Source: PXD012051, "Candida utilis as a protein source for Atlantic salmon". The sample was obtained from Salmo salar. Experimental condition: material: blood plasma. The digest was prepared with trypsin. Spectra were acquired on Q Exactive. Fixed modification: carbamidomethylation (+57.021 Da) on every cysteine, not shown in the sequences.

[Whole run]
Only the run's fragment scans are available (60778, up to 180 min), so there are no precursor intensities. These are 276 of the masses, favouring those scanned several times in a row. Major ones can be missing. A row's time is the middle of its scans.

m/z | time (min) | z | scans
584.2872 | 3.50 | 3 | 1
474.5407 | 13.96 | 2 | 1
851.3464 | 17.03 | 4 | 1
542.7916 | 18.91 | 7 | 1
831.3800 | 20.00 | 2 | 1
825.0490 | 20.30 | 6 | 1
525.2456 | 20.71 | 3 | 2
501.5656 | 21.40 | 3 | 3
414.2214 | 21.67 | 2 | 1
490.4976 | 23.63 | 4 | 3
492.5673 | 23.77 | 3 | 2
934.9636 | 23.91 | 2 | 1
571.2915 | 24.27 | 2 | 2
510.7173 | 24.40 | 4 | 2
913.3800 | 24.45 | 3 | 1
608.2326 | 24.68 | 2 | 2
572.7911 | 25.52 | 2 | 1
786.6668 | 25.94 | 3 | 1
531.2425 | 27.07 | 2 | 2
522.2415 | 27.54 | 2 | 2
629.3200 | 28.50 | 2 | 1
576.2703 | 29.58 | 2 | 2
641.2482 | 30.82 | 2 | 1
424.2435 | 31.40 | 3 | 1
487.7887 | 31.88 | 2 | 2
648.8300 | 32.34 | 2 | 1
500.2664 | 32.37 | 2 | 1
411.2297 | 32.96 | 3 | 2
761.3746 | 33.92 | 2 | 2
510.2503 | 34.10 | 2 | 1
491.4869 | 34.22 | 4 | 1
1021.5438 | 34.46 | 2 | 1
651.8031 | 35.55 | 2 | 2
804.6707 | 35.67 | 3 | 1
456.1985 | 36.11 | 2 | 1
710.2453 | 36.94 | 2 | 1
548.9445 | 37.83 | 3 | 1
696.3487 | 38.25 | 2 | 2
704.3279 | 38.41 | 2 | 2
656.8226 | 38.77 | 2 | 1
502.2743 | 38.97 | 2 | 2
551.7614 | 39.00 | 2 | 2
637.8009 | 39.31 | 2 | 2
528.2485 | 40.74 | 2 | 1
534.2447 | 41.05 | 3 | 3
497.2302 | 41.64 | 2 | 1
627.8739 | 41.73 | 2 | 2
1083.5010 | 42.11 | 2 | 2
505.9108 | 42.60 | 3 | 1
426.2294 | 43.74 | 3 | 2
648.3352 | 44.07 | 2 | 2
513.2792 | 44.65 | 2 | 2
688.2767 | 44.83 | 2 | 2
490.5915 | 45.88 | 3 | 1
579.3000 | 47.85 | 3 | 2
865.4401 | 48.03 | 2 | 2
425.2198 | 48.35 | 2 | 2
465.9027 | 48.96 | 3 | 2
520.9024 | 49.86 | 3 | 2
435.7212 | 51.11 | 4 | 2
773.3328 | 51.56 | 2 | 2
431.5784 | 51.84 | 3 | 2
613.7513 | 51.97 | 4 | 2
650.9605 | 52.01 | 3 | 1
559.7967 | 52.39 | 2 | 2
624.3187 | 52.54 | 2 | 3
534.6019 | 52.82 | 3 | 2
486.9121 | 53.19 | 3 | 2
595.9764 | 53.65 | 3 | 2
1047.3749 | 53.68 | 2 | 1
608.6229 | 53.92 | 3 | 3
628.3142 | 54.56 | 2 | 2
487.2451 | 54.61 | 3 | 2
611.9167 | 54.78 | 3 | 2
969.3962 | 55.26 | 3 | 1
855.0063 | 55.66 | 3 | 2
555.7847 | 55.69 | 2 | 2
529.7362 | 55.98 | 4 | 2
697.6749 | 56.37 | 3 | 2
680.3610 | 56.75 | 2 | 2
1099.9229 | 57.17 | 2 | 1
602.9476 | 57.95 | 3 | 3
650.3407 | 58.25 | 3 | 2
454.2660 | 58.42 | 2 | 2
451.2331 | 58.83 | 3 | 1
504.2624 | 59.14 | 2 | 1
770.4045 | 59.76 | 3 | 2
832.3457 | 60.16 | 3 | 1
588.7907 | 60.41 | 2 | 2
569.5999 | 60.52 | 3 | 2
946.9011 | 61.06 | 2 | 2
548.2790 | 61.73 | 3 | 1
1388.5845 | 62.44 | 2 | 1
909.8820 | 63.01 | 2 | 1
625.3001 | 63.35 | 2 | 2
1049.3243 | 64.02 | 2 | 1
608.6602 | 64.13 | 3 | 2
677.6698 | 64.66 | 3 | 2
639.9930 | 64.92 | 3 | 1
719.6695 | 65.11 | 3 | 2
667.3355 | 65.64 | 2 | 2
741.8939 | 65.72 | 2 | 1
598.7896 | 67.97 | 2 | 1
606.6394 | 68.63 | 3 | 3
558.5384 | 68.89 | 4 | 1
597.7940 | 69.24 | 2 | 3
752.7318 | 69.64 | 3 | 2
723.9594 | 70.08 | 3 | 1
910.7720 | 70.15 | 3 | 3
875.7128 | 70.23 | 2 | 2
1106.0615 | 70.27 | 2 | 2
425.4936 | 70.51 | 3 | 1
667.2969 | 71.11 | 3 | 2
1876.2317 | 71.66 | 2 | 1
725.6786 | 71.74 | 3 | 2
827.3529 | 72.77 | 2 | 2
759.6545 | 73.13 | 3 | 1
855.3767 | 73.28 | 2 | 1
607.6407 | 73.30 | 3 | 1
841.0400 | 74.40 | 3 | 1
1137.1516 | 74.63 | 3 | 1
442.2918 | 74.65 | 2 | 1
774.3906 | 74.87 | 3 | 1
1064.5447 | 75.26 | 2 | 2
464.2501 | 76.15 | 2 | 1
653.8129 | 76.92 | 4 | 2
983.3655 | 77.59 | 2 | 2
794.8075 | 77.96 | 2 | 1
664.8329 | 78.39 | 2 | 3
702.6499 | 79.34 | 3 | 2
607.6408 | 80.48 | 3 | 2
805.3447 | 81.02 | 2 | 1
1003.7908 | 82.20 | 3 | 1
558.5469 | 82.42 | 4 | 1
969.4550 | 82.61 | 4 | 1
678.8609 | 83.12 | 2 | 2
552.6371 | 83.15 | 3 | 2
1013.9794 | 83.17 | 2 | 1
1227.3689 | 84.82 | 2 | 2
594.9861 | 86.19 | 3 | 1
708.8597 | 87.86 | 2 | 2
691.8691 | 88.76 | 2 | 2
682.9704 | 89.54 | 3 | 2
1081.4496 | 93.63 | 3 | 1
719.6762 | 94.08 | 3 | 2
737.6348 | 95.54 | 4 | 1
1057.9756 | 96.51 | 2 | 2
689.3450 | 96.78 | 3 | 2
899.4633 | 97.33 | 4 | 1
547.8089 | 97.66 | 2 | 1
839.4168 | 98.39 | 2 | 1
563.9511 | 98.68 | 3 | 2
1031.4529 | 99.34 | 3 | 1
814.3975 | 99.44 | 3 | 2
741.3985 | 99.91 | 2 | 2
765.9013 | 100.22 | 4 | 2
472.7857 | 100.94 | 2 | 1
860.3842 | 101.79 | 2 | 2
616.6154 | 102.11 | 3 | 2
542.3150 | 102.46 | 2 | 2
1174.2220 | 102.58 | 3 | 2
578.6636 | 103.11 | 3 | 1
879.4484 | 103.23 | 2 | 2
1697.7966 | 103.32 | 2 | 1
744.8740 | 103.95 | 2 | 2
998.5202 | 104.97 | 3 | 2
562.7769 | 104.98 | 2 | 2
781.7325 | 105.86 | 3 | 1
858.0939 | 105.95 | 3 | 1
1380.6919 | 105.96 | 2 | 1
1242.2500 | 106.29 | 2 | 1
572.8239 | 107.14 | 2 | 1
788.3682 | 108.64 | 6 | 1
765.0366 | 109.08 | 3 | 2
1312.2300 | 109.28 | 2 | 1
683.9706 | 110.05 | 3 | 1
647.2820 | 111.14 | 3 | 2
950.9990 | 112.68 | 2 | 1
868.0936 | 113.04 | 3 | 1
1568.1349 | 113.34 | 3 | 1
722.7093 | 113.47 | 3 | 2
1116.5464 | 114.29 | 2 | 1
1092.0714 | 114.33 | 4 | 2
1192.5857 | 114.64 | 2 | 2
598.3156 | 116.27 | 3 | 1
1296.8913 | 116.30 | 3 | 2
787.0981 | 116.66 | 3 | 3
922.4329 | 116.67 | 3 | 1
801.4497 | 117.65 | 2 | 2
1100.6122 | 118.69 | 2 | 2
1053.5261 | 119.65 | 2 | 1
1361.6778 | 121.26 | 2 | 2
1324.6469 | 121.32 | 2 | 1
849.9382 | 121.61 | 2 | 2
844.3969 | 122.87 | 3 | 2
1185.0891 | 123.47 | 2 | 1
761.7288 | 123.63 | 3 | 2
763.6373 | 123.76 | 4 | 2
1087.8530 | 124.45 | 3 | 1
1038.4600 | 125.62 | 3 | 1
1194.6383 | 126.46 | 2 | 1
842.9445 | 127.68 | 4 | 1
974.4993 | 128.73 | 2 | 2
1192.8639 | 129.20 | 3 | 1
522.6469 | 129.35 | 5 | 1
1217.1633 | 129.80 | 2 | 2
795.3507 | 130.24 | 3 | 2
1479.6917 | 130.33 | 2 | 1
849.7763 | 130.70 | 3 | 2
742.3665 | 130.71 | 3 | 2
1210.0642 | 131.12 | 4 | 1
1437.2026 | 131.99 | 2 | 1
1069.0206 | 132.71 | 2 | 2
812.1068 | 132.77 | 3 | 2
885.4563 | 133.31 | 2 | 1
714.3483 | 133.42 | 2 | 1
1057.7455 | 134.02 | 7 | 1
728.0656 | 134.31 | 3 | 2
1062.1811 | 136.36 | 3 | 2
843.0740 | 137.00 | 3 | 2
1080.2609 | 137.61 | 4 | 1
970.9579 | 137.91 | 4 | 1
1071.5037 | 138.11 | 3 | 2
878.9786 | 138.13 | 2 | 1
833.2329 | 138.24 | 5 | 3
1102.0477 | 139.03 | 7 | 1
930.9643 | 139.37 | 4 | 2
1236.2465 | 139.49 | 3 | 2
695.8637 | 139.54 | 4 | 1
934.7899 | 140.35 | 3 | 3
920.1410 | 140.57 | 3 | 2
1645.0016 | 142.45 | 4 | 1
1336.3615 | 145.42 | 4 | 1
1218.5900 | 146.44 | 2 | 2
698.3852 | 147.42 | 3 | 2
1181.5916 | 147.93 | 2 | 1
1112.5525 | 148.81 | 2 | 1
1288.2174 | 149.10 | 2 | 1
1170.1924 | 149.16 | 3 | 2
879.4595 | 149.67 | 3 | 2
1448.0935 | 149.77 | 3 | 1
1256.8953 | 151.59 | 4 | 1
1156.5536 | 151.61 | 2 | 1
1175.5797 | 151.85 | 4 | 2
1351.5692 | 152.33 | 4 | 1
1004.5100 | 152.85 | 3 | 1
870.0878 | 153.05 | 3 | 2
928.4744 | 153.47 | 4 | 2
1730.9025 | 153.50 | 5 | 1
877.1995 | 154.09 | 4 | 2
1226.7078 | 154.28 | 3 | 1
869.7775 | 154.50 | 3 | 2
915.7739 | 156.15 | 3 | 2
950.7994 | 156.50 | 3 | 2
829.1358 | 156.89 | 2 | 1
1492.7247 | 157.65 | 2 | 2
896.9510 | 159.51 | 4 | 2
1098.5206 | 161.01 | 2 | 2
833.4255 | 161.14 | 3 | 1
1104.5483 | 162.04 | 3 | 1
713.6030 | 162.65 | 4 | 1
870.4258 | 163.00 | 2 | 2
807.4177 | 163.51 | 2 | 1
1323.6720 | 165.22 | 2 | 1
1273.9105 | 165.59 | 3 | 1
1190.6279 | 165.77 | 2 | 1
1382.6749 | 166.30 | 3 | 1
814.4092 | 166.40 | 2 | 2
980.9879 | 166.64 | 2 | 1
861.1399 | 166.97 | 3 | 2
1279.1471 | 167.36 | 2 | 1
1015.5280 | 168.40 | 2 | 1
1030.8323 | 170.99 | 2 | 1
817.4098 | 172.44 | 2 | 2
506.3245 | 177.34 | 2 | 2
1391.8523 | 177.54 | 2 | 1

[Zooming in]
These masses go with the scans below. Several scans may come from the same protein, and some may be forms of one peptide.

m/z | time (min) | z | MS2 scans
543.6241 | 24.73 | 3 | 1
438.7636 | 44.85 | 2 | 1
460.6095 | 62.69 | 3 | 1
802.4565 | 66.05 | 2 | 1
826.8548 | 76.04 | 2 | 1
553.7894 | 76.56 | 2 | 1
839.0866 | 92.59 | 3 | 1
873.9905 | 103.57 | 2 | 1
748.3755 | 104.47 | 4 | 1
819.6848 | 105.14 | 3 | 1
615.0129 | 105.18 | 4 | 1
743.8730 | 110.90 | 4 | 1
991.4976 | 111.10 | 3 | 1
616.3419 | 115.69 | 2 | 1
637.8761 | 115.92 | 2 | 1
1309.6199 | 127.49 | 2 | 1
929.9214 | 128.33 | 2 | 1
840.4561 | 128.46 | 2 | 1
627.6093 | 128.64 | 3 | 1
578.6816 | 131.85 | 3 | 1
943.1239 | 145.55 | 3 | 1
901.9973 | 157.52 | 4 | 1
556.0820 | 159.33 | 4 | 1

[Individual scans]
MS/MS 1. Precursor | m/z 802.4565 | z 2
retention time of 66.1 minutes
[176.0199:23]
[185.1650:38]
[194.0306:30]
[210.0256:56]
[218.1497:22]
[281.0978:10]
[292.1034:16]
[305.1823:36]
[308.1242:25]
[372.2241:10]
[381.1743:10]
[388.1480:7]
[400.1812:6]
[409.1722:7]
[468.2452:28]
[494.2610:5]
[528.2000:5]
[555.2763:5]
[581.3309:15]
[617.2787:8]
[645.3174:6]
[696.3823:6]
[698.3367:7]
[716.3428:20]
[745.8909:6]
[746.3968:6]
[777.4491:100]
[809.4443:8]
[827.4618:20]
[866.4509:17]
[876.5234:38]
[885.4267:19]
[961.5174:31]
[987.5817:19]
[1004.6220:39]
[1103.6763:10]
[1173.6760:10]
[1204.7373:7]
Call: LNGDTVKVPVLYSAK (very high)
Peak identities: [(218.1497, "y(2)"), (305.1823, "y(3)"), (468.2452, "y(4)"), (581.3309, "y(5)"), (777.4491, "y(7)"), (876.5234, "y(8)"), (1004.6220, "y(9)"), (1103.6763, "y(10)"), (1204.7373, "y(11)"), (400.1812, "b(4)"), (827.4618, "b(8)"), (987.5817, "y(9)-NH3"), (809.4443, "b(8)-H2O"), (388.1480, "internal NGDT")]

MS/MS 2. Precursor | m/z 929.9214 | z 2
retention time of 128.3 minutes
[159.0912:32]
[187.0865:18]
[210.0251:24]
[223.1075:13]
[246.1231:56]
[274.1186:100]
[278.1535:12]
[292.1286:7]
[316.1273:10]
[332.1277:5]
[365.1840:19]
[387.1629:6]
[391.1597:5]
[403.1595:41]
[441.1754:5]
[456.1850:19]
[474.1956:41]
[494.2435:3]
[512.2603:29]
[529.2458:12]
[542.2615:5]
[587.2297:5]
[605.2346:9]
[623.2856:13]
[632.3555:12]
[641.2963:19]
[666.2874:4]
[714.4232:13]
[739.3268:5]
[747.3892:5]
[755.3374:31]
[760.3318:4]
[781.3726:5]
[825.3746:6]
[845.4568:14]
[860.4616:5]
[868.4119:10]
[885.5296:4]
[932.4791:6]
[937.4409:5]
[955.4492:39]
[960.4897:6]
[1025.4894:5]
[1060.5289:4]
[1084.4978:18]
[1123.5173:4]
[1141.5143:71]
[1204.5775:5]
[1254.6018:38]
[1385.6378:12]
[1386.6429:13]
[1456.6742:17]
Call: SWEAMLGESLNEFSMK (very high)
Peak identities: [(278.1535, "y(2)"), (365.1840, "y(3)"), (512.2603, "y(4)"), (641.2963, "y(5)"), (755.3374, "y(6)"), (868.4119, "y(7)"), (955.4492, "y(8)"), (1084.4978, "y(9)"), (1141.5143, "y(10)"), (1254.6018, "y(11)"), (1385.6378, "y(12)"), (1456.6742, "y(13)"), (274.1186, "b(2)"), (403.1595, "b(3)"), (474.1956, "b(4)"), (605.2346, "b(5)"), (494.2435, "y(4)-H2O"), (623.2856, "y(5)-H2O"), (937.4409, "y(8)-H2O"), (1123.5173, "y(10)-H2O"), (456.1850, "b(4)-H2O"), (587.2297, "b(5)-H2O"), (246.1231, "a(2)"), (316.1273, "internal WE"), (332.1277, "internal EAM"), (387.1629, "internal WEA"), (391.1597, "internal NEF"), (159.0912, "imm. W"), (1386.6429, "y(12) M+1")]

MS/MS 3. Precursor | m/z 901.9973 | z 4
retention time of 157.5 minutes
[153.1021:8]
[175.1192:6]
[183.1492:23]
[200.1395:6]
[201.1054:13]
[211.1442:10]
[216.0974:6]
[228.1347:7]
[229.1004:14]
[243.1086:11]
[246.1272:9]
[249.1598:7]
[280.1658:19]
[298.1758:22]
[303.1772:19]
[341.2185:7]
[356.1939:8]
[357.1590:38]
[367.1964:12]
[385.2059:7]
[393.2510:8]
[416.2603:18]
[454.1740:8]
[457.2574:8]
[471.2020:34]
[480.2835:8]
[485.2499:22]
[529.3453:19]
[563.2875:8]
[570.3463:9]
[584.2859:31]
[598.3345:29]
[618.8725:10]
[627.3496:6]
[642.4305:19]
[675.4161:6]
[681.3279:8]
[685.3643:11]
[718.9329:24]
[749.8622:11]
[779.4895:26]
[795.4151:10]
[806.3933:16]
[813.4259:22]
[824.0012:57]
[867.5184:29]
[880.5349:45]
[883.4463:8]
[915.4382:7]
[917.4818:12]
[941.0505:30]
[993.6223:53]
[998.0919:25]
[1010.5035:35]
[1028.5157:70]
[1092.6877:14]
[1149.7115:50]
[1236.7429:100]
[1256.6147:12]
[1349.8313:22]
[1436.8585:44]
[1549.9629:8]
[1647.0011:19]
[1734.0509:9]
Call: LYAHLSQSQPMQNLLFSPISISGVLTHLLLGAR (very high)
Peak identities: [(175.1192, "y(1)"), (303.1772, "y(3)"), (416.2603, "y(4)"), (529.3453, "y(5)"), (642.4305, "y(6)"), (779.4895, "y(7)"), (880.5349, "y(8)"), (993.6223, "y(9)"), (1092.6877, "y(10)"), (1149.7115, "y(11)"), (1236.7429, "y(12)"), (618.8725, "y(12)++"), (1349.8313, "y(13)"), (675.4161, "y(13)++"), (1436.8585, "y(14)"), (718.9329, "y(14)++"), (1647.0011, "y(16)"), (824.0012, "y(16)++"), (867.5184, "y(17)++"), (941.0505, "y(18)++"), (485.2499, "b(4)"), (598.3345, "b(5)"), (685.3643, "b(6)"), (813.4259, "b(7)"), (1028.5157, "b(9)"), (563.2875, "b(10)++"), (1256.6147, "b(11)"), (749.8622, "b(13)++"), (806.3933, "b(14)++"), (795.4151, "b(7)-H2O"), (1010.5035, "b(9)-H2O"), (249.1598, "a(2)"), (457.2574, "a(4)"), (183.1492, "internal PI-CO"), (200.1395, "internal NL-CO"), (201.1054, "internal PM-CO"), (211.1442, "internal PI"), (216.0974, "internal SQ"), (228.1347, "internal NL"), (229.1004, "internal PM"), (243.1086, "internal QN"), (280.1658, "internal SPI-H2O"), (298.1758, "internal SPI"), (341.2185, "internal NLL"), (356.1939, "internal QNL"), (357.1590, "internal QPM"), (385.2059, "internal SPIS"), (471.2020, "internal PMQN"), (584.2859, "internal PMQNL")]

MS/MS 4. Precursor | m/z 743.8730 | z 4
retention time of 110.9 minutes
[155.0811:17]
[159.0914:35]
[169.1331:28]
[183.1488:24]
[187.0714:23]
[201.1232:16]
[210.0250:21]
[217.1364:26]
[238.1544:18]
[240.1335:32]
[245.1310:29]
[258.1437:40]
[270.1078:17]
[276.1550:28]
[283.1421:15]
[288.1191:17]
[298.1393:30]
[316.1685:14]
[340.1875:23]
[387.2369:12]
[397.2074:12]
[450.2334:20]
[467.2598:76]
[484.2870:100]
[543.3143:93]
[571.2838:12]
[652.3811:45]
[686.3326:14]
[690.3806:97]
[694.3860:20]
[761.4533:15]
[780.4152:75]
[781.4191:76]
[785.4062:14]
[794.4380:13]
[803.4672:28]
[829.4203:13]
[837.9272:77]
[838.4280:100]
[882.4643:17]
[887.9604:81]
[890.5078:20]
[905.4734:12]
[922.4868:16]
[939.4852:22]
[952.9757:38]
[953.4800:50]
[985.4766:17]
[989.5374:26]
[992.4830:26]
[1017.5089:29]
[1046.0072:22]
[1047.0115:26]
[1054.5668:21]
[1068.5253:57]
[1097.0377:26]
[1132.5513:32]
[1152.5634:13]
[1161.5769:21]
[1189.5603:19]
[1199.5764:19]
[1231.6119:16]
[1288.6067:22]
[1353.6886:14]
Call: KQLNPAETGEMVDGDRLEWLFGPLEK (very high)
Peak identities: [(276.1550, "y(2)"), (543.3143, "y(5)"), (690.3806, "y(6)"), (803.4672, "y(7)"), (989.5374, "y(8)"), (694.3860, "y(11)++"), (780.4152, "y(13)++"), (837.9272, "y(14)++"), (952.9757, "y(16)++"), (1017.5089, "y(17)++"), (1046.0072, "y(18)++"), (484.2870, "b(4)"), (652.3811, "b(6)"), (781.4191, "b(7)"), (882.4643, "b(8)"), (939.4852, "b(9)"), (1068.5253, "b(10)"), (1199.5764, "b(11)"), (992.4830, "b(18)++"), (258.1437, "y(2)-H2O"), (829.4203, "y(14)-NH3++"), (1152.5634, "y(20)-NH3++"), (240.1335, "b(2)-NH3"), (467.2598, "b(4)-NH3"), (155.0811, "internal GP"), (187.0714, "internal GE"), (270.1078, "internal ETG-H2O"), (283.1421, "internal NPA"), (288.1191, "internal ETG"), (298.1393, "internal PAE"), (340.1875, "internal PLE"), (397.2074, "internal GPLE"), (159.0914, "imm. W"), (838.4280, "y(14)++ M+1"), (953.4800, "y(16)++ M+1")]

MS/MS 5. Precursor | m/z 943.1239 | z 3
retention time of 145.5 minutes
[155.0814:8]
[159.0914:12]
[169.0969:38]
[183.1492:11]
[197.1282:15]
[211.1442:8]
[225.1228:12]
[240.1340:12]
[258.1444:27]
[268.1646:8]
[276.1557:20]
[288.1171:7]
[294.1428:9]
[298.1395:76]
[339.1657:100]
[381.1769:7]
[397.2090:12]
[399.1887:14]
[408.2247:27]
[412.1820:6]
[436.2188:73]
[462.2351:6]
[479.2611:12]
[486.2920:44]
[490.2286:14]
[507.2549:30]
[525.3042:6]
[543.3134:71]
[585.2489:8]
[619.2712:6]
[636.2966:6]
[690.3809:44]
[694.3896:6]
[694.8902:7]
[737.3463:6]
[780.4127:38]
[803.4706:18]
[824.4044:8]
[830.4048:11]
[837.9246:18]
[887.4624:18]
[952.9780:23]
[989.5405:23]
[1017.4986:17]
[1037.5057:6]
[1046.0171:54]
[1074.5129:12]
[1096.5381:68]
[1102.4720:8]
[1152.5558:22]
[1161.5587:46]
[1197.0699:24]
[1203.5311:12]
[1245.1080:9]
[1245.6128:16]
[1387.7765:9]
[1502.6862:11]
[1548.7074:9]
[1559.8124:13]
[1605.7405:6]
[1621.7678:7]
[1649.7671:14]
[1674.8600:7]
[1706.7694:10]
Against scan 4, this peptide measures about 145.11 Da lighter. Recurring here: scan 4's y(7), y(8), y(11)++, y(13)++, y(14)++, y(16)++, y(17)++ and y(18)++. Shifted by that mass: that scan's b(4) to 339.1657 (b(3) here), b(7) to 636.2966 (b(6) here), b(8) to 737.3463 (b(7) here).
Call: [-17.0265]-QLNPAETGEMVDGDRLEWLFGPLEK (very high)
Peak identities: [(276.1557, "y(2)"), (486.2920, "y(4)"), (543.3134, "y(5)"), (690.3809, "y(6)"), (803.4706, "y(7)"), (989.5405, "y(8)"), (1387.7765, "y(11)"), (694.3896, "y(11)++"), (1559.8124, "y(13)"), (780.4127, "y(13)++"), (1674.8600, "y(14)"), (837.9246, "y(14)++"), (887.4624, "y(15)++"), (952.9780, "y(16)++"), (1017.4986, "y(17)++"), (1046.0171, "y(18)++"), (1096.5381, "y(19)++"), (1245.1080, "y(22)++"), (830.4048, "y(22)+++"), (225.1228, "b(2)"), (339.1657, "b(3)"), (436.2188, "b(4)"), (507.2549, "b(5)"), (636.2966, "b(6)"), (737.3463, "b(7)"), (258.1444, "y(2)-H2O"), (525.3042, "y(5)-H2O"), (1037.5057, "y(18)-NH3++"), (1152.5558, "y(20)-NH3++"), (490.2286, "b(5)-NH3"), (619.2712, "b(6)-NH3"), (197.1282, "a(2)"), (408.2247, "a(4)"), (479.2611, "a(5)"), (155.0814, "internal GP"), (169.0969, "internal PA"), (183.1492, "internal PL-CO"), (211.1442, "internal PL"), (268.1646, "internal GPL"), (288.1171, "internal ETG"), (298.1395, "internal PAE"), (397.2090, "internal GPLE"), (399.1887, "internal PAET"), (412.1820, "internal NPAE"), (585.2489, "internal PAETGE"), (159.0914, "imm. W"), (694.8902, "y(11)++ M+1"), (1245.6128, "y(22)++ M+1")]

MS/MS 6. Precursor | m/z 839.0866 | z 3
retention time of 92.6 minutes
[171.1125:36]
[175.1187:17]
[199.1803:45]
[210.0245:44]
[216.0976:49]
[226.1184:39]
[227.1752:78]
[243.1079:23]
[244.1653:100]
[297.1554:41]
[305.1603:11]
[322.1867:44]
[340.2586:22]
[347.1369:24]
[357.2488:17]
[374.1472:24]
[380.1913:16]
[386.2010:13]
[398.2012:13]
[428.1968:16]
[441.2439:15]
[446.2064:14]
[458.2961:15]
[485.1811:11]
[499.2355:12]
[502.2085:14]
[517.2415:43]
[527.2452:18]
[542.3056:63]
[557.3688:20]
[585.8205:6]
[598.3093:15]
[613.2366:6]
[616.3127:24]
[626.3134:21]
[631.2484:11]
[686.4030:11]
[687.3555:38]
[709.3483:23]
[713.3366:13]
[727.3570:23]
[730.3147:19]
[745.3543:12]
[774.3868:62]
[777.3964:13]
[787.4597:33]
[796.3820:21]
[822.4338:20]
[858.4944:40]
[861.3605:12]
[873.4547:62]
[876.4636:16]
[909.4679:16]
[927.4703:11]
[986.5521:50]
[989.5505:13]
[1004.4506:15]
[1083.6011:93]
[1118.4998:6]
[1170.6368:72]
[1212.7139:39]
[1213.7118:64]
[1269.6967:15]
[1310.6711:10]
Call: AVSQMVEQMNQVSPQATEVTLPK (very high)
Peak identities: [(244.1653, "y(2)"), (357.2488, "y(3)"), (458.2961, "y(4)"), (557.3688, "y(5)"), (686.4030, "y(6)"), (787.4597, "y(7)"), (858.4944, "y(8)"), (986.5521, "y(9)"), (1083.6011, "y(10)"), (542.3056, "y(10)++"), (1170.6368, "y(11)"), (585.8205, "y(11)++"), (1269.6967, "y(12)"), (171.1125, "b(2)"), (386.2010, "b(4)"), (517.2415, "b(5)"), (616.3127, "b(6)"), (745.3543, "b(7)"), (1004.4506, "b(9)"), (1118.4998, "b(10)"), (499.2355, "b(5)-H2O"), (216.0976, "internal SQ"), (226.1184, "internal PQ"), (243.1079, "internal NQ"), (297.1554, "internal PQA"), (347.1369, "internal SQM"), (374.1472, "internal QMN"), (398.2012, "internal PQAT"), (446.2064, "internal VSQM"), (502.2085, "internal QMNQ"), (527.2452, "internal PQATE"), (626.3134, "internal PQATEV")]

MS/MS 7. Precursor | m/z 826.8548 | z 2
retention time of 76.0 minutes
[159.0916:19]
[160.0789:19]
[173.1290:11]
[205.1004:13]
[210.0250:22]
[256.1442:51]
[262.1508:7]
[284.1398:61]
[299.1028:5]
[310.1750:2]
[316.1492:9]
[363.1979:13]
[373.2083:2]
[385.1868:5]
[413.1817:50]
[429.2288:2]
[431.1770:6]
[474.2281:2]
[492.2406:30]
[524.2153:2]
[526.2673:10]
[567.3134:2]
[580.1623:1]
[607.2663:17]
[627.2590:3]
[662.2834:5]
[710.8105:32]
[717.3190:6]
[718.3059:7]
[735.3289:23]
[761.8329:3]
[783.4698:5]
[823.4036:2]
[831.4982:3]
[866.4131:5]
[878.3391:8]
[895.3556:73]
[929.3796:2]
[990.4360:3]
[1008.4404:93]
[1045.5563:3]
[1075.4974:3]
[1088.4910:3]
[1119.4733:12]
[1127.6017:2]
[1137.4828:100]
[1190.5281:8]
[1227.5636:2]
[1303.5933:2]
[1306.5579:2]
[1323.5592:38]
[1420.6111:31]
Call: MTPWELCQDETSR (very high)
Peak identities: [(262.1508, "y(2)"), (363.1979, "y(3)"), (492.2406, "y(4)"), (607.2663, "y(5)"), (735.3289, "y(6)"), (895.3556, "y(7)"), (1008.4404, "y(8)"), (1137.4828, "y(9)"), (1323.5592, "y(10)"), (662.2834, "y(10)++"), (1420.6111, "y(11)"), (710.8105, "y(11)++"), (474.2281, "y(4)-H2O"), (717.3190, "y(6)-H2O"), (718.3059, "y(6)-NH3"), (990.4360, "y(8)-H2O"), (1119.4733, "y(9)-H2O"), (627.2590, "b(5)-H2O"), (205.1004, "a(2)"), (256.1442, "internal PW-CO"), (284.1398, "internal PW"), (385.1868, "internal TPW"), (413.1817, "internal PWE"), (526.2673, "internal PWEL"), (159.0916, "imm. W")]

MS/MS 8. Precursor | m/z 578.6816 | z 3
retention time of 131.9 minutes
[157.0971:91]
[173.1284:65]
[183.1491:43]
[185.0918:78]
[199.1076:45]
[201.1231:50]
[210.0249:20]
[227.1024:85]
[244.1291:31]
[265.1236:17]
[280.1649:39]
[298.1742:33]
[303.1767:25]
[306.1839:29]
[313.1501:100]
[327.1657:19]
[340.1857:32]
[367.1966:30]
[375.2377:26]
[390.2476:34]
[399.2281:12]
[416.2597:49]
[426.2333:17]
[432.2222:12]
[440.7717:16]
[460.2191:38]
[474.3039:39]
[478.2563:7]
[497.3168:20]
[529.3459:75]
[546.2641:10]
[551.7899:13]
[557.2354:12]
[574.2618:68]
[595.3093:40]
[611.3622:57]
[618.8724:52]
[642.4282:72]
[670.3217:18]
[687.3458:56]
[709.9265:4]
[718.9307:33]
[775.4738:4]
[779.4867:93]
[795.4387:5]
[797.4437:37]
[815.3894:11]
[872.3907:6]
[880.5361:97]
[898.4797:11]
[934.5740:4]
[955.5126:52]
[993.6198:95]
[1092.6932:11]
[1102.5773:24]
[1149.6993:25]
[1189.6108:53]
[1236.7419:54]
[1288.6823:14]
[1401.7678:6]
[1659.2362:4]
Relative to scan 3, this peptide measures about 1870.94 Da lighter. The peaks in common include scan 3's y(7), y(8), y(9), y(10), y(11), y(12), y(12)++ and y(14)++.
Call: SPISISGVLTHLLLGAR (very high)
Peak identities: [(303.1767, "y(3)"), (416.2597, "y(4)"), (529.3459, "y(5)"), (642.4282, "y(6)"), (779.4867, "y(7)"), (390.2476, "y(7)++"), (880.5361, "y(8)"), (440.7717, "y(8)++"), (993.6198, "y(9)"), (497.3168, "y(9)++"), (1092.6932, "y(10)"), (1149.6993, "y(11)"), (1236.7419, "y(12)"), (618.8724, "y(12)++"), (718.9307, "y(14)++"), (775.4738, "y(15)++"), (185.0918, "b(2)"), (298.1742, "b(3)"), (709.9265, "y(14)-H2O++"), (280.1649, "b(3)-H2O"), (367.1966, "b(4)-H2O"), (157.0971, "a(2)"), (173.1284, "internal IS-CO"), (201.1231, "internal IS"), (244.1291, "internal SGV")]

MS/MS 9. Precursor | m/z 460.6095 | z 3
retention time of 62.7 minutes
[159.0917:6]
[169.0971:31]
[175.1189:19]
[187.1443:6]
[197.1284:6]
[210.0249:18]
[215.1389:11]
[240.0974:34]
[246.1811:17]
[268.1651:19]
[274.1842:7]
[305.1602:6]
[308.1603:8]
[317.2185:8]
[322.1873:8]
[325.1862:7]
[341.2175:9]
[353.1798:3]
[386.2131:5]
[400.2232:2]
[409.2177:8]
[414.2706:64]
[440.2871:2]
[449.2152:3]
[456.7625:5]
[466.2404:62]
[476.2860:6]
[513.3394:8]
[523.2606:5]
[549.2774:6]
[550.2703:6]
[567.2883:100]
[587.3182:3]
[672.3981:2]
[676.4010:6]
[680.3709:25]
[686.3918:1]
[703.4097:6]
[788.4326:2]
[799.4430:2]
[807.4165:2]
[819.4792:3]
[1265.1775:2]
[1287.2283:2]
Call: YKLAVQYVPAVK as its M+1 isotope (very high)
Peak identities: [(246.1811, "y(2)"), (317.2185, "y(3)"), (414.2706, "y(4)"), (513.3394, "y(5)"), (676.4010, "y(6)"), (476.2860, "b(4)"), (703.4097, "b(6)"), (686.3918, "b(6)-NH3"), (268.1651, "internal VPA")]

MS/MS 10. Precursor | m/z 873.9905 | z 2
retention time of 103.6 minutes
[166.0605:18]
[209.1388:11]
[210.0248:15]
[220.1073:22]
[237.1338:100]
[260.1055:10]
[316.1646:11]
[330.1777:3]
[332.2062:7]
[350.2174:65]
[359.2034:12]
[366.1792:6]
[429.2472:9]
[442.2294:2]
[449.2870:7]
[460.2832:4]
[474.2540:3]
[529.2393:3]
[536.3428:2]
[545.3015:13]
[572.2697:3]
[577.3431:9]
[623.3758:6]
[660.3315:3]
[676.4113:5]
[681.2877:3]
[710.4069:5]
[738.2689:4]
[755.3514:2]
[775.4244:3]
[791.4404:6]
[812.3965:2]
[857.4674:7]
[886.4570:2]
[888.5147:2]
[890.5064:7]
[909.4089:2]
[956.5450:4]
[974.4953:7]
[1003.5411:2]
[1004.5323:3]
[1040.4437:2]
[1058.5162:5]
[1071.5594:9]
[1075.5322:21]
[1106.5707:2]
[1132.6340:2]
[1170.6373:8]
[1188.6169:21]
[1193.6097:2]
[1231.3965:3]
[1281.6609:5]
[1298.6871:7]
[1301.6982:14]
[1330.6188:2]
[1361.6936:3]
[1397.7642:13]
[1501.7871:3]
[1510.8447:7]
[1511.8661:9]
Call: VHIVQVDVFSSYILK (very high)
Peak identities: [(536.3428, "y(4)"), (623.3758, "y(5)"), (710.4069, "y(6)"), (857.4674, "y(7)"), (956.5450, "y(8)"), (1071.5594, "y(9)"), (1170.6373, "y(10)"), (1298.6871, "y(11)"), (1397.7642, "y(12)"), (1510.8447, "y(13)"), (237.1338, "b(2)"), (350.2174, "b(3)"), (449.2870, "b(4)"), (577.3431, "b(5)"), (676.4113, "b(6)"), (791.4404, "b(7)"), (890.5064, "b(8)"), (1281.6609, "y(11)-NH3"), (332.2062, "b(3)-H2O"), (209.1388, "a(2)"), (442.2294, "internal VQVD")]

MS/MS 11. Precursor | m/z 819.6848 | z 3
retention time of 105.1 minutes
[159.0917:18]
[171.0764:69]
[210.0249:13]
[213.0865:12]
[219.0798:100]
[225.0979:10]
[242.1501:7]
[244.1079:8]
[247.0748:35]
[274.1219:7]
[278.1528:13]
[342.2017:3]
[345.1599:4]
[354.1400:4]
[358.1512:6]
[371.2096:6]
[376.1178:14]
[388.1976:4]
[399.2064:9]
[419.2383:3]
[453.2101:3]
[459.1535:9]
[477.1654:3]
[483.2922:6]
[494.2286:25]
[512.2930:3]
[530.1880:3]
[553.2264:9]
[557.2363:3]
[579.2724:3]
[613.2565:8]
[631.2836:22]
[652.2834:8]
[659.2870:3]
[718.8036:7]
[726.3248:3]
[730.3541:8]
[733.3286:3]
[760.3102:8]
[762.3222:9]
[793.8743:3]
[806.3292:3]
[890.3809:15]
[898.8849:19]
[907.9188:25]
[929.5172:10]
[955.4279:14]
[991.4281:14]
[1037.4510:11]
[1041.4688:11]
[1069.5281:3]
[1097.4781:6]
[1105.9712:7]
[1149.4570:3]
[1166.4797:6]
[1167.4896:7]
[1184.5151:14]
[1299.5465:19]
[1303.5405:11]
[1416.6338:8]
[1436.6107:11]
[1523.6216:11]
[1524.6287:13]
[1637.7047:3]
Call: DMETALCLSHDFFCVHSEMK (very high)
Peak identities: [(278.1528, "y(2)"), (494.2286, "y(4)"), (631.2836, "y(5)"), (730.3541, "y(6)"), (890.3809, "y(7)"), (1037.4510, "y(8)"), (1184.5151, "y(9)"), (1299.5465, "y(10)"), (1436.6107, "y(11)"), (718.8036, "y(11)++"), (1523.6216, "y(12)"), (762.3222, "y(12)++"), (898.8849, "y(14)++"), (955.4279, "y(15)++"), (1041.4688, "y(17)++"), (1105.9712, "y(18)++"), (247.0748, "b(2)"), (376.1178, "b(3)"), (477.1654, "b(4)"), (1167.4896, "y(9)-NH3"), (1097.4781, "y(18)-NH3++"), (459.1535, "b(4)-H2O"), (530.1880, "b(5)-H2O"), (219.0798, "a(2)"), (225.0979, "internal SH"), (274.1219, "internal LC"), (345.1599, "internal ALC"), (354.1400, "internal HSE"), (453.2101, "internal LSHD"), (1524.6287, "y(12) M+1")]

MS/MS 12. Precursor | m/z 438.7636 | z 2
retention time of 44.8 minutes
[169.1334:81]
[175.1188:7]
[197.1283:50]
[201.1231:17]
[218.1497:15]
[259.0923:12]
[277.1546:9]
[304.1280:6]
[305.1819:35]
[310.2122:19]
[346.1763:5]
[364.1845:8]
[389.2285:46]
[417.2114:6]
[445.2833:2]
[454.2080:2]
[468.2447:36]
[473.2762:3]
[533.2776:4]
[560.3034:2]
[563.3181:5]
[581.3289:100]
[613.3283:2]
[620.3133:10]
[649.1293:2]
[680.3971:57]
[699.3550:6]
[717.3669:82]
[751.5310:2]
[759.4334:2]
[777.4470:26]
Relative to scan 1, the neutral mass is about 727.39 Da lighter. Recurring here: that scan's y(2), y(3), y(4), y(5) and y(7).
Call: VPVLYSAK (very high)
Peak identities: [(218.1497, "y(2)"), (305.1819, "y(3)"), (468.2447, "y(4)"), (581.3289, "y(5)"), (680.3971, "y(6)"), (777.4470, "y(7)"), (389.2285, "y(7)++"), (197.1283, "b(2)"), (201.1231, "y(2)-NH3"), (563.3181, "y(5)-H2O"), (759.4334, "y(7)-H2O"), (169.1334, "a(2)"), (277.1546, "internal LY"), (310.2122, "internal PVL"), (346.1763, "internal LYS-H2O"), (364.1845, "internal LYS"), (473.2762, "internal PVLY"), (560.3034, "internal PVLYS")]

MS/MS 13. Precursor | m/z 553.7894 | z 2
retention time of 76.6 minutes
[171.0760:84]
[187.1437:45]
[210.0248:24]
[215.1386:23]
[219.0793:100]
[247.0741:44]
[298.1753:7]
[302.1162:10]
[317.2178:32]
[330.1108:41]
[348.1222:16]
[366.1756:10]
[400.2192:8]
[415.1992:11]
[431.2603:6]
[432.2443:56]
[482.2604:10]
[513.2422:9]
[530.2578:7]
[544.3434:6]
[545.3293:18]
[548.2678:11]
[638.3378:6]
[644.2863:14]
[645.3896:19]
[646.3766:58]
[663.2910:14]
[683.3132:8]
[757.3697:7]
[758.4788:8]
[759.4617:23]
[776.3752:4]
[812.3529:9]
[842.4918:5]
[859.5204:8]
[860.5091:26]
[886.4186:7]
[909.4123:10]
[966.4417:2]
Call: DMTITLN[+0.9840]AVK (very high)
Peak identities: [(317.2178, "y(3)"), (432.2443, "y(4)"), (545.3293, "y(5)"), (646.3766, "y(6)"), (759.4617, "y(7)"), (860.5091, "y(8)"), (247.0741, "b(2)"), (348.1222, "b(3)"), (842.4918, "y(8)-H2O"), (330.1108, "b(3)-H2O"), (219.0793, "a(2)"), (187.1437, "internal TI-CO"), (215.1386, "internal TI")]

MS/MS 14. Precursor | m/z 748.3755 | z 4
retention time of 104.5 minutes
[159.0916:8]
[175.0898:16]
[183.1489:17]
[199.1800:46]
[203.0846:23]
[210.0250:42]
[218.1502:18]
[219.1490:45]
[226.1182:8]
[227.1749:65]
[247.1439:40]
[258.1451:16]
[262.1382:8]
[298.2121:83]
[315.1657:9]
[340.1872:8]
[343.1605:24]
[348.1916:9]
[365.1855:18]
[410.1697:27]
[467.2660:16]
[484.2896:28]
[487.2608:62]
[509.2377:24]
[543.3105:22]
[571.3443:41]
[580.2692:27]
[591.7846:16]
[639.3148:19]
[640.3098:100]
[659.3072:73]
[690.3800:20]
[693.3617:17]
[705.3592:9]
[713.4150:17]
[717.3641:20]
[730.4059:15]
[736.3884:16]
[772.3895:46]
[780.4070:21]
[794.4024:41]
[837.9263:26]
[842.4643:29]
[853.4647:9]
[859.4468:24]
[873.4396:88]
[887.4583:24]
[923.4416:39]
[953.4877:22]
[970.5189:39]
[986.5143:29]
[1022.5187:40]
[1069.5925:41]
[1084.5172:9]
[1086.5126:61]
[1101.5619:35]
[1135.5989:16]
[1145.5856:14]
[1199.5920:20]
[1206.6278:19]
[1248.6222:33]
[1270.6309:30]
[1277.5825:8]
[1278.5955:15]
Call: KQLNPAETGEM[+15.9949]VDGDRLEWLFGPLEK as its M+2 isotope (low) / KQLNP[+15.9949]AETGEMVDGDRLEWLFGPLEK as its M+2 isotope (very low)
Too few site-determining ions to place the modification firmly.
Peak identities, taking the likeliest candidate: [(543.3105, "y(5)"), (690.3800, "y(6)"), (780.4070, "y(13)++"), (837.9263, "y(14)++"), (887.4583, "y(15)++"), (484.2896, "b(4)"), (258.1451, "y(2)-H2O"), (1101.5619, "y(9)-NH3"), (467.2660, "b(4)-NH3"), (1084.5172, "b(19)-H2O++"), (159.0916, "imm. W")]

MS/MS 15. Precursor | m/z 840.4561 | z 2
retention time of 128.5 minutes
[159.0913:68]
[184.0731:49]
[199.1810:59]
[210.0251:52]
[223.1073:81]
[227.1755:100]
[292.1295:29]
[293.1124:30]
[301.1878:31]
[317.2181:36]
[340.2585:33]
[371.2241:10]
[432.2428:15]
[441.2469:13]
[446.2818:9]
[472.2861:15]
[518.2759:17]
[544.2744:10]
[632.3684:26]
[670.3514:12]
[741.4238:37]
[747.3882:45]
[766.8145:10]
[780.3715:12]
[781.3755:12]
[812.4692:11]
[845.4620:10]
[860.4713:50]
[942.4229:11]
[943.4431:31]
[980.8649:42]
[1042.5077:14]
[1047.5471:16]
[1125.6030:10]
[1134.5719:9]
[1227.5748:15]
Call: LLLLNAVYFN[+0.9840]GQWK (high)
Peak identities: [(518.2759, "y(4)"), (780.3715, "y(6)"), (943.4431, "y(7)"), (1042.5077, "y(8)"), (1227.5748, "y(10)"), (227.1755, "b(2)"), (340.2585, "b(3)"), (199.1810, "a(2)"), (159.0913, "imm. W")]

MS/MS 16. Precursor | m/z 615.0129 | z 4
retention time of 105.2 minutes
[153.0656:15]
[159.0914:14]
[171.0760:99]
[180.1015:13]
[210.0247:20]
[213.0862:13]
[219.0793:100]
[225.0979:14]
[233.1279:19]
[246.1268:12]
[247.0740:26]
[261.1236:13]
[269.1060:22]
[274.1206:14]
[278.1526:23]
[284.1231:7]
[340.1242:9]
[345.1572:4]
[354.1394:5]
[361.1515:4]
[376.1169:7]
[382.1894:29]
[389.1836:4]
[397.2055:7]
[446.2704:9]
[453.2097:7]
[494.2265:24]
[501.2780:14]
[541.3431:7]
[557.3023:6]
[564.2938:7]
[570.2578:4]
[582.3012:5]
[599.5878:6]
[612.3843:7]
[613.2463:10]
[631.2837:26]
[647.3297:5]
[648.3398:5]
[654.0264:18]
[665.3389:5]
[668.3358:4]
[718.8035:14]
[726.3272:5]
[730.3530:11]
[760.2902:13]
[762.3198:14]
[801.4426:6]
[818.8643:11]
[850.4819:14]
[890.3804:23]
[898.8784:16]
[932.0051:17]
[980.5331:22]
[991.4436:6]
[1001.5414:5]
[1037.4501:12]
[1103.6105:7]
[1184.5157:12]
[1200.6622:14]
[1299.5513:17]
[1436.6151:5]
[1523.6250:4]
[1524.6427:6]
The same neutral mass as scan 11, at another charge and at about the same time. Shared peaks include that scan's y(8), y(9), y(10), y(11), y(11)++, y(12), y(12)++ and y(14)++.
Call: DMETALCLSHDFFCVHSEMK (very high)
Peak identities: [(278.1526, "y(2)"), (494.2265, "y(4)"), (631.2837, "y(5)"), (730.3530, "y(6)"), (890.3804, "y(7)"), (1037.4501, "y(8)"), (1184.5157, "y(9)"), (1299.5513, "y(10)"), (1436.6151, "y(11)"), (718.8035, "y(11)++"), (1523.6250, "y(12)"), (762.3198, "y(12)++"), (818.8643, "y(13)++"), (898.8784, "y(14)++"), (599.5878, "y(14)+++"), (247.0740, "b(2)"), (376.1169, "b(3)"), (261.1236, "y(2)-NH3"), (389.1836, "y(3)-H2O"), (219.0793, "a(2)"), (225.0979, "internal SH"), (246.1268, "internal LC-CO"), (274.1206, "internal LC"), (340.1242, "internal SHD"), (345.1572, "internal ALC"), (354.1394, "internal HSE"), (361.1515, "internal CLS"), (453.2097, "internal LSHD")]

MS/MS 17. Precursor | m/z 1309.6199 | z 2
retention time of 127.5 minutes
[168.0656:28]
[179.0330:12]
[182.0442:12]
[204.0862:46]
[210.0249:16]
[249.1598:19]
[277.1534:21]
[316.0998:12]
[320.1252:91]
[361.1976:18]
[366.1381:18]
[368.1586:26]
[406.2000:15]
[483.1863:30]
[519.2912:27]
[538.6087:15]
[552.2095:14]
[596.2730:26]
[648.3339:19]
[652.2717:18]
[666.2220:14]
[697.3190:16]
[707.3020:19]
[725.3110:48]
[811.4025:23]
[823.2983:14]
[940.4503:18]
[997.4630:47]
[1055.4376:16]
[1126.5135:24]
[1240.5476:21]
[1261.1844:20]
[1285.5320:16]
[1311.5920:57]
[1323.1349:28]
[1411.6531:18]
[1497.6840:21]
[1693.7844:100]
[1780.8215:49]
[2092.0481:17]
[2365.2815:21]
Call: DGFYLEISPVSVANEGEYECVIK (very high)
Peak identities: [(519.2912, "y(4)"), (648.3339, "y(5)"), (811.4025, "y(6)"), (940.4503, "y(7)"), (997.4630, "y(8)"), (1126.5135, "y(9)"), (1240.5476, "y(10)"), (1311.5920, "y(11)"), (1497.6840, "y(13)"), (1693.7844, "y(15)"), (1780.8215, "y(16)"), (320.1252, "b(3)"), (483.1863, "b(4)"), (596.2730, "b(5)"), (725.3110, "b(6)"), (697.3190, "y(12)-NH3++"), (707.3020, "b(6)-H2O"), (249.1598, "internal YL-CO"), (277.1534, "internal YL"), (368.1586, "internal GFY"), (552.2095, "internal YECV")]

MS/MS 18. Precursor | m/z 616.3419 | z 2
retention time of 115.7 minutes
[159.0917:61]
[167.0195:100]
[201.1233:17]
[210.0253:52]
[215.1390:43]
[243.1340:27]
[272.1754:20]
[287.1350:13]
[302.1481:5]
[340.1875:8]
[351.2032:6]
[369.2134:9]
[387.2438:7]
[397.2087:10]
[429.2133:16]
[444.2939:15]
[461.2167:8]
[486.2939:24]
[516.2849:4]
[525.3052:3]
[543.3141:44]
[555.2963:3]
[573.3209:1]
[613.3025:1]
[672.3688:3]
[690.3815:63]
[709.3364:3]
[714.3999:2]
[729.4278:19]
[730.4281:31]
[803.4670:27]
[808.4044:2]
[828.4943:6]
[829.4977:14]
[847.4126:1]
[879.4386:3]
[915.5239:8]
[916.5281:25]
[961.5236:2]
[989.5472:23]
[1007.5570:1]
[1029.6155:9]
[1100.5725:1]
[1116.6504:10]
Against scan 4, the neutral mass is about 1740.79 Da lighter. Recurring here: scan 4's y(5), y(6), y(7) and y(8).
Call: LEWLFGPLEK (very high)
Peak identities: [(486.2939, "y(4)"), (543.3141, "y(5)"), (690.3815, "y(6)"), (803.4670, "y(7)"), (989.5472, "y(8)"), (243.1340, "b(2)"), (429.2133, "b(3)"), (525.3052, "y(5)-H2O"), (672.3688, "y(6)-H2O"), (1100.5725, "y(9)-H2O"), (215.1390, "a(2)"), (302.1481, "internal FGP"), (340.1875, "internal PLE"), (397.2087, "internal GPLE"), (159.0917, "imm. W")]
Likely also present: ISLSVLGDVLGR [z=2] - b(2) 201.1233, y(4) 444.2939, y(7) 729.4278, y(8) 828.4943, y(9) 915.5239

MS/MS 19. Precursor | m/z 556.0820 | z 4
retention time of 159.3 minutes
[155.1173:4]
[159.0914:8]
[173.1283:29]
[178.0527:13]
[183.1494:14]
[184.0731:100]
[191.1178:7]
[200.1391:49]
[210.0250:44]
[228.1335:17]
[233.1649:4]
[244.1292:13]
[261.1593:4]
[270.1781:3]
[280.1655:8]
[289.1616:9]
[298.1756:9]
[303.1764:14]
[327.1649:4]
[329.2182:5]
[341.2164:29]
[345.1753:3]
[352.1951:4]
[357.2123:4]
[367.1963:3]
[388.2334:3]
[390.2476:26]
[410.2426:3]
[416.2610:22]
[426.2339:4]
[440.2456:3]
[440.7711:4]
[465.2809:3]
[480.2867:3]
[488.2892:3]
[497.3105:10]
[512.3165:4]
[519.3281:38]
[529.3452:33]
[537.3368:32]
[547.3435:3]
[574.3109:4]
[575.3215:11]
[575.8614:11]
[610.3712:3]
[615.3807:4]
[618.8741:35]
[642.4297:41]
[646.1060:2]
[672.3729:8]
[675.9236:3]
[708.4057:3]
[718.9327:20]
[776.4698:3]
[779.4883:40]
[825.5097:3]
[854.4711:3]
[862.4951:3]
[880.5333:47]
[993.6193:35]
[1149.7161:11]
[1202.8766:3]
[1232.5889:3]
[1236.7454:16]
Relative to scan 8, the neutral mass is about 487.28 Da heavier. The peaks in common include scan 8's y(8), y(8)++, y(9), y(9)++, y(11), y(12), y(12)++ and y(14)++. Shifted by that mass: that scan's b(2) to 672.3729 (b(6) here).
Call: NLLFSPISISGVLTHLLLGAR (very high)
Peak identities: [(303.1764, "y(3)"), (416.2610, "y(4)"), (529.3452, "y(5)"), (642.4297, "y(6)"), (779.4883, "y(7)"), (390.2476, "y(7)++"), (880.5333, "y(8)"), (440.7711, "y(8)++"), (993.6193, "y(9)"), (497.3105, "y(9)++"), (1149.7161, "y(11)"), (1236.7454, "y(12)"), (618.8741, "y(12)++"), (718.9327, "y(14)++"), (228.1335, "b(2)"), (341.2164, "b(3)"), (488.2892, "b(4)"), (575.3215, "b(5)"), (672.3729, "b(6)"), (512.3165, "y(5)-NH3"), (610.3712, "y(12)-NH3++"), (854.4711, "b(8)-H2O"), (200.1391, "a(2)"), (233.1649, "internal LF-CO"), (244.1292, "internal SGV"), (261.1593, "internal LF"), (280.1655, "internal SPI-H2O"), (298.1756, "internal SPI"), (345.1753, "internal SISG"), (352.1951, "internal LTH"), (357.2123, "internal ISGV"), (465.2809, "internal LTHL")]

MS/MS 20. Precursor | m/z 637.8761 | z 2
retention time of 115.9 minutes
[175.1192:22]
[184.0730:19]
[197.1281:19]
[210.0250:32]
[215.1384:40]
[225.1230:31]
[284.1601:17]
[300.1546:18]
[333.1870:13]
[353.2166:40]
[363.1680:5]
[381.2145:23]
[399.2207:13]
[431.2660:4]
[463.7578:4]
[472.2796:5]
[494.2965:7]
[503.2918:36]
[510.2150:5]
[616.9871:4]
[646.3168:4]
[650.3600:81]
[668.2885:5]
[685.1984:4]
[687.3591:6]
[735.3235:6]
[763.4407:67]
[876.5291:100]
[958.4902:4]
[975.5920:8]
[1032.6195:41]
Call: ELGVLIFGIGTR (low) / ELGVLLFGIGTR (low)
Mass alone cannot separate the I and L versions.
Peak identities, taking the likeliest candidate: [(175.1192, "y(1)"), (333.1870, "y(3)"), (503.2918, "y(5)"), (650.3600, "y(6)"), (763.4407, "y(7)"), (876.5291, "y(8)"), (975.5920, "y(9)"), (1032.6195, "y(10)"), (300.1546, "b(3)"), (399.2207, "b(4)"), (225.1230, "b(2)-H2O"), (381.2145, "b(4)-H2O"), (494.2965, "b(5)-H2O"), (215.1384, "a(2)"), (431.2660, "internal LIFG")]

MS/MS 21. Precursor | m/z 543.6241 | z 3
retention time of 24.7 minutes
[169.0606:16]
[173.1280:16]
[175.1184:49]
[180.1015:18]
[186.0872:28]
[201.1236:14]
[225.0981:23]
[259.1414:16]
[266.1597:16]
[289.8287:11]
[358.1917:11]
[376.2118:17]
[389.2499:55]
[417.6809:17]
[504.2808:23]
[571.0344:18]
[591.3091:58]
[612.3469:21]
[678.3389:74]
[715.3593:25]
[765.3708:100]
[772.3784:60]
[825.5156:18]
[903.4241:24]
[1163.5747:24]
Call: ISHKPSTLSSSDITR (very high)
Peak identities: [(175.1184, "y(1)"), (389.2499, "y(3)"), (504.2808, "y(4)"), (591.3091, "y(5)"), (678.3389, "y(6)"), (765.3708, "y(7)"), (1163.5747, "y(11)"), (201.1236, "b(2)"), (376.2118, "b(7)++"), (259.1414, "y(2)-NH3"), (173.1280, "a(2)"), (225.0981, "internal SH"), (266.1597, "internal HK")]

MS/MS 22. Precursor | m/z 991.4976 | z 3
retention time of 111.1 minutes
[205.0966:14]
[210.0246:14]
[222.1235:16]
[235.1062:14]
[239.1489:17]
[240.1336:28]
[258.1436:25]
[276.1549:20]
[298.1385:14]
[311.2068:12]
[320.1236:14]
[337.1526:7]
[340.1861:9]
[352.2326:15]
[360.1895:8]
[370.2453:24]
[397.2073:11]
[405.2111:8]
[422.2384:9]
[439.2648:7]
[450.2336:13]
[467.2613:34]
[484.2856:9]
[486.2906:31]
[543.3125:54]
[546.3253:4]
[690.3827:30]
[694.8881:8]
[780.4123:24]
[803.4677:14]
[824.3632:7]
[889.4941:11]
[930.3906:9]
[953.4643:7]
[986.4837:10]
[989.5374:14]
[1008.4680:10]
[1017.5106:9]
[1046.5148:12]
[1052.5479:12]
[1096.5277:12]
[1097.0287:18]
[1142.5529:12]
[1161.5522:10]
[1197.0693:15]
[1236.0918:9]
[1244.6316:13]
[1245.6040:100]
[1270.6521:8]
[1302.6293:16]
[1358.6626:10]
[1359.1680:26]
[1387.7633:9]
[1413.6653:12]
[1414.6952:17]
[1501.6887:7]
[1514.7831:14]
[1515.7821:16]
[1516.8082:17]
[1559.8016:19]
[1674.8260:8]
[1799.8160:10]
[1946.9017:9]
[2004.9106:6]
The same neutral mass as scan 4, at another charge and at about the same time. Recurring here: scan 4's b(4), y(2), y(5), y(6), y(7), y(8), y(13)++ and y(17)++.
Call: KQLNPAETGEMVDGDRLEWLFGPLEK (very high)
Peak identities: [(276.1549, "y(2)"), (486.2906, "y(4)"), (543.3125, "y(5)"), (690.3827, "y(6)"), (803.4677, "y(7)"), (989.5374, "y(8)"), (1387.7633, "y(11)"), (1559.8016, "y(13)"), (780.4123, "y(13)++"), (1674.8260, "y(14)"), (1017.5106, "y(17)++"), (1096.5277, "y(19)++"), (1358.6626, "y(24)++"), (370.2453, "b(3)"), (484.2856, "b(4)"), (1413.6653, "b(13)"), (258.1436, "y(2)-H2O"), (1236.0918, "y(22)-H2O++"), (239.1489, "b(2)-H2O"), (240.1336, "b(2)-NH3"), (352.2326, "b(3)-H2O"), (467.2613, "b(4)-NH3"), (205.0966, "internal FG"), (298.1385, "internal PAE"), (340.1861, "internal PLE"), (397.2073, "internal GPLE"), (1097.0287, "y(19)++ M+1"), (1359.1680, "y(24)++ M+1")]

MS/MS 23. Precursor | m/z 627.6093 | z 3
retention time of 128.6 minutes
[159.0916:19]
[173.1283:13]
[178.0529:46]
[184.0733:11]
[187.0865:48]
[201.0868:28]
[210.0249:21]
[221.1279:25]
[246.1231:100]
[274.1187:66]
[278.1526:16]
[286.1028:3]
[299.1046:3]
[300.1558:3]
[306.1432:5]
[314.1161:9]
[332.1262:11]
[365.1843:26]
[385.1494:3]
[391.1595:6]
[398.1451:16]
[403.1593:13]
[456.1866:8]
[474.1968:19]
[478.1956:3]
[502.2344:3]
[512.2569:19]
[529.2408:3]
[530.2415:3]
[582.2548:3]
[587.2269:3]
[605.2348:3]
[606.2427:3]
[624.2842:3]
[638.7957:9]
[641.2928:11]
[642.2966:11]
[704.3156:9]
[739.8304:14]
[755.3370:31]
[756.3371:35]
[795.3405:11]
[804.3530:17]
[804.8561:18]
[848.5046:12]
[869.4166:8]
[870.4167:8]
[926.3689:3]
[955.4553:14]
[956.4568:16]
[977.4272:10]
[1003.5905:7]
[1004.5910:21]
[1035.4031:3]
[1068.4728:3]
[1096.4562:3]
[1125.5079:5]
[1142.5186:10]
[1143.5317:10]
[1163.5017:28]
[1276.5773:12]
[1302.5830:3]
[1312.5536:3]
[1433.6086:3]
Against scan 2, the neutral mass is about 21.98 Da heavier. Shared peaks include scan 2's b(4), b(5), y(2), y(3), y(4), y(5), y(6) and y(8). Moved by the same mass: scan 2's y(10) to 1163.5017, y(11) to 1276.5773.
Call: SWEAMLGESLNEFSMK + a sodium ion in place of a proton (+21.982 Da) (site open) (high)
Peak identities: [(278.1526, "y(2)"), (365.1843, "y(3)"), (512.2569, "y(4)"), (641.2928, "y(5)"), (755.3370, "y(6)"), (955.4553, "y(8)"), (1163.5017, "y(10)"), (582.2548, "y(10)++"), (1276.5773, "y(11)"), (638.7957, "y(11)++"), (704.3156, "y(12)++"), (739.8304, "y(13)++"), (804.3530, "y(14)++"), (274.1187, "b(2)"), (403.1593, "b(3)"), (474.1968, "b(4)"), (605.2348, "b(5)"), (926.3689, "b(8)"), (795.3405, "y(14)-H2O++"), (385.1494, "b(3)-H2O"), (456.1866, "b(4)-H2O"), (587.2269, "b(5)-H2O"), (246.1231, "a(2)"), (201.0868, "internal EA"), (314.1161, "internal EAM-H2O"), (332.1262, "internal EAM"), (391.1595, "internal NEF"), (478.1956, "internal NEFS"), (159.0916, "imm. W"), (804.8561, "y(14)++ M+1"), (956.4568, "y(8) M+1")]

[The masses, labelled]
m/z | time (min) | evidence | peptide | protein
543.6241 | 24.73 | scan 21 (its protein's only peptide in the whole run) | ISHKPSTLSSSDITR | Glutaminyl-peptide cyclotransferase (A0A1S3SNE3) (rests on one peptide)
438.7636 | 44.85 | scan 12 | VPVLYSAK | Plasma protease C1 inhibitor isoform X1 (A0ABM3F5N5)
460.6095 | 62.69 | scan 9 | YKLAVQYVPAVK as its M+1 isotope | Plasma protease C1 inhibitor isoform X1 (A0ABM3F5N5)
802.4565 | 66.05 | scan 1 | LNGDTVKVPVLYSAK | Plasma protease C1 inhibitor isoform X1 (A0ABM3F5N5)
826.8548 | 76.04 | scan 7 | MTPWELCQDETSR | Plasma protease C1 inhibitor isoform X1 (A0ABM3F5N5)
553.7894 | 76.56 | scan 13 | DMTITLN[+0.9840]AVK | Plasma protease C1 inhibitor isoform X1 (A0ABM3F5N5)
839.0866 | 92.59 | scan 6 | AVSQMVEQMNQVSPQATEVTLPK | Plasma protease C1 inhibitor isoform X1 (A0ABM3F5N5)
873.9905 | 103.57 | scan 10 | VHIVQVDVFSSYILK | Plasma protease C1 inhibitor isoform X1 (A0ABM3F5N5)
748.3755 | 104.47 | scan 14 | KQLNPAETGEM[+15.9949]VDGDRLEWLFGPLEK as its M+2 isotope (uncertain) | Plasma protease C1 inhibitor isoform X1 (A0ABM3F5N5), if the peptide is right
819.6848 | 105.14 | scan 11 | DMETALCLSHDFFCVHSEMK | Plasma protease C1 inhibitor isoform X1 (A0ABM3F5N5)
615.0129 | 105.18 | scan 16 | DMETALCLSHDFFCVHSEMK | Plasma protease C1 inhibitor isoform X1 (A0ABM3F5N5)
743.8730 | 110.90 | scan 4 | KQLNPAETGEMVDGDRLEWLFGPLEK | Plasma protease C1 inhibitor isoform X1 (A0ABM3F5N5)
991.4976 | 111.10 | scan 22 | KQLNPAETGEMVDGDRLEWLFGPLEK | Plasma protease C1 inhibitor isoform X1 (A0ABM3F5N5)
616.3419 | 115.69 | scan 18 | LEWLFGPLEK | Plasma protease C1 inhibitor isoform X1 (A0ABM3F5N5)
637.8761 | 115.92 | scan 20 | ELGVLIFGIGTR (I or L uncertain) | Collagen alpha-3(VI) chain isoform X1 (A0ABM3DYG7)
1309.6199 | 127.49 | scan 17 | DGFYLEISPVSVANEGEYECVIK | Plasma protease C1 inhibitor isoform X1 (A0ABM3F5N5)
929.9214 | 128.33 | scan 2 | SWEAMLGESLNEFSMK | Plasma protease C1 inhibitor isoform X1 (A0ABM3F5N5)
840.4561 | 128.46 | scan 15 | LLLLNAVYFN[+0.9840]GQWK | Plasma protease C1 inhibitor isoform X1 (A0ABM3F5N5)
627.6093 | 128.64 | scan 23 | SWEAMLGESLNEFSMK plus a sodium ion in place of a proton (+21.982 Da), site not determined | Plasma protease C1 inhibitor isoform X1 (A0ABM3F5N5)
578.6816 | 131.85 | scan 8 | SPISISGVLTHLLLGAR | Plasma protease C1 inhibitor isoform X1 (A0ABM3F5N5)
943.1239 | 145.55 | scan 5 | [-17.0265]-QLNPAETGEMVDGDRLEWLFGPLEK | Plasma protease C1 inhibitor isoform X1 (A0ABM3F5N5)
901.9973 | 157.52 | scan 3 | LYAHLSQSQPMQNLLFSPISISGVLTHLLLGAR | Plasma protease C1 inhibitor isoform X1 (A0ABM3F5N5)
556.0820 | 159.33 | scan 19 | NLLFSPISISGVLTHLLLGAR | Plasma protease C1 inhibitor isoform X1 (A0ABM3F5N5)

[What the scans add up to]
- Scans 1, 2, 3, 4, 5, 6, 7, 8, 9, 10, 11, 12, 13, 15, 16, 17, 18, 19, 22 and 23: 17 peptides of Plasma protease C1 inhibitor isoform X1 (LOC106609962, A0ABM3F5N5). These scans cover residues 76-98, 107-121, 157-192, 235-296, 302-321, 400-413, 428-454 and 492-514 of its 612 residues. Scan 14 may belong here too.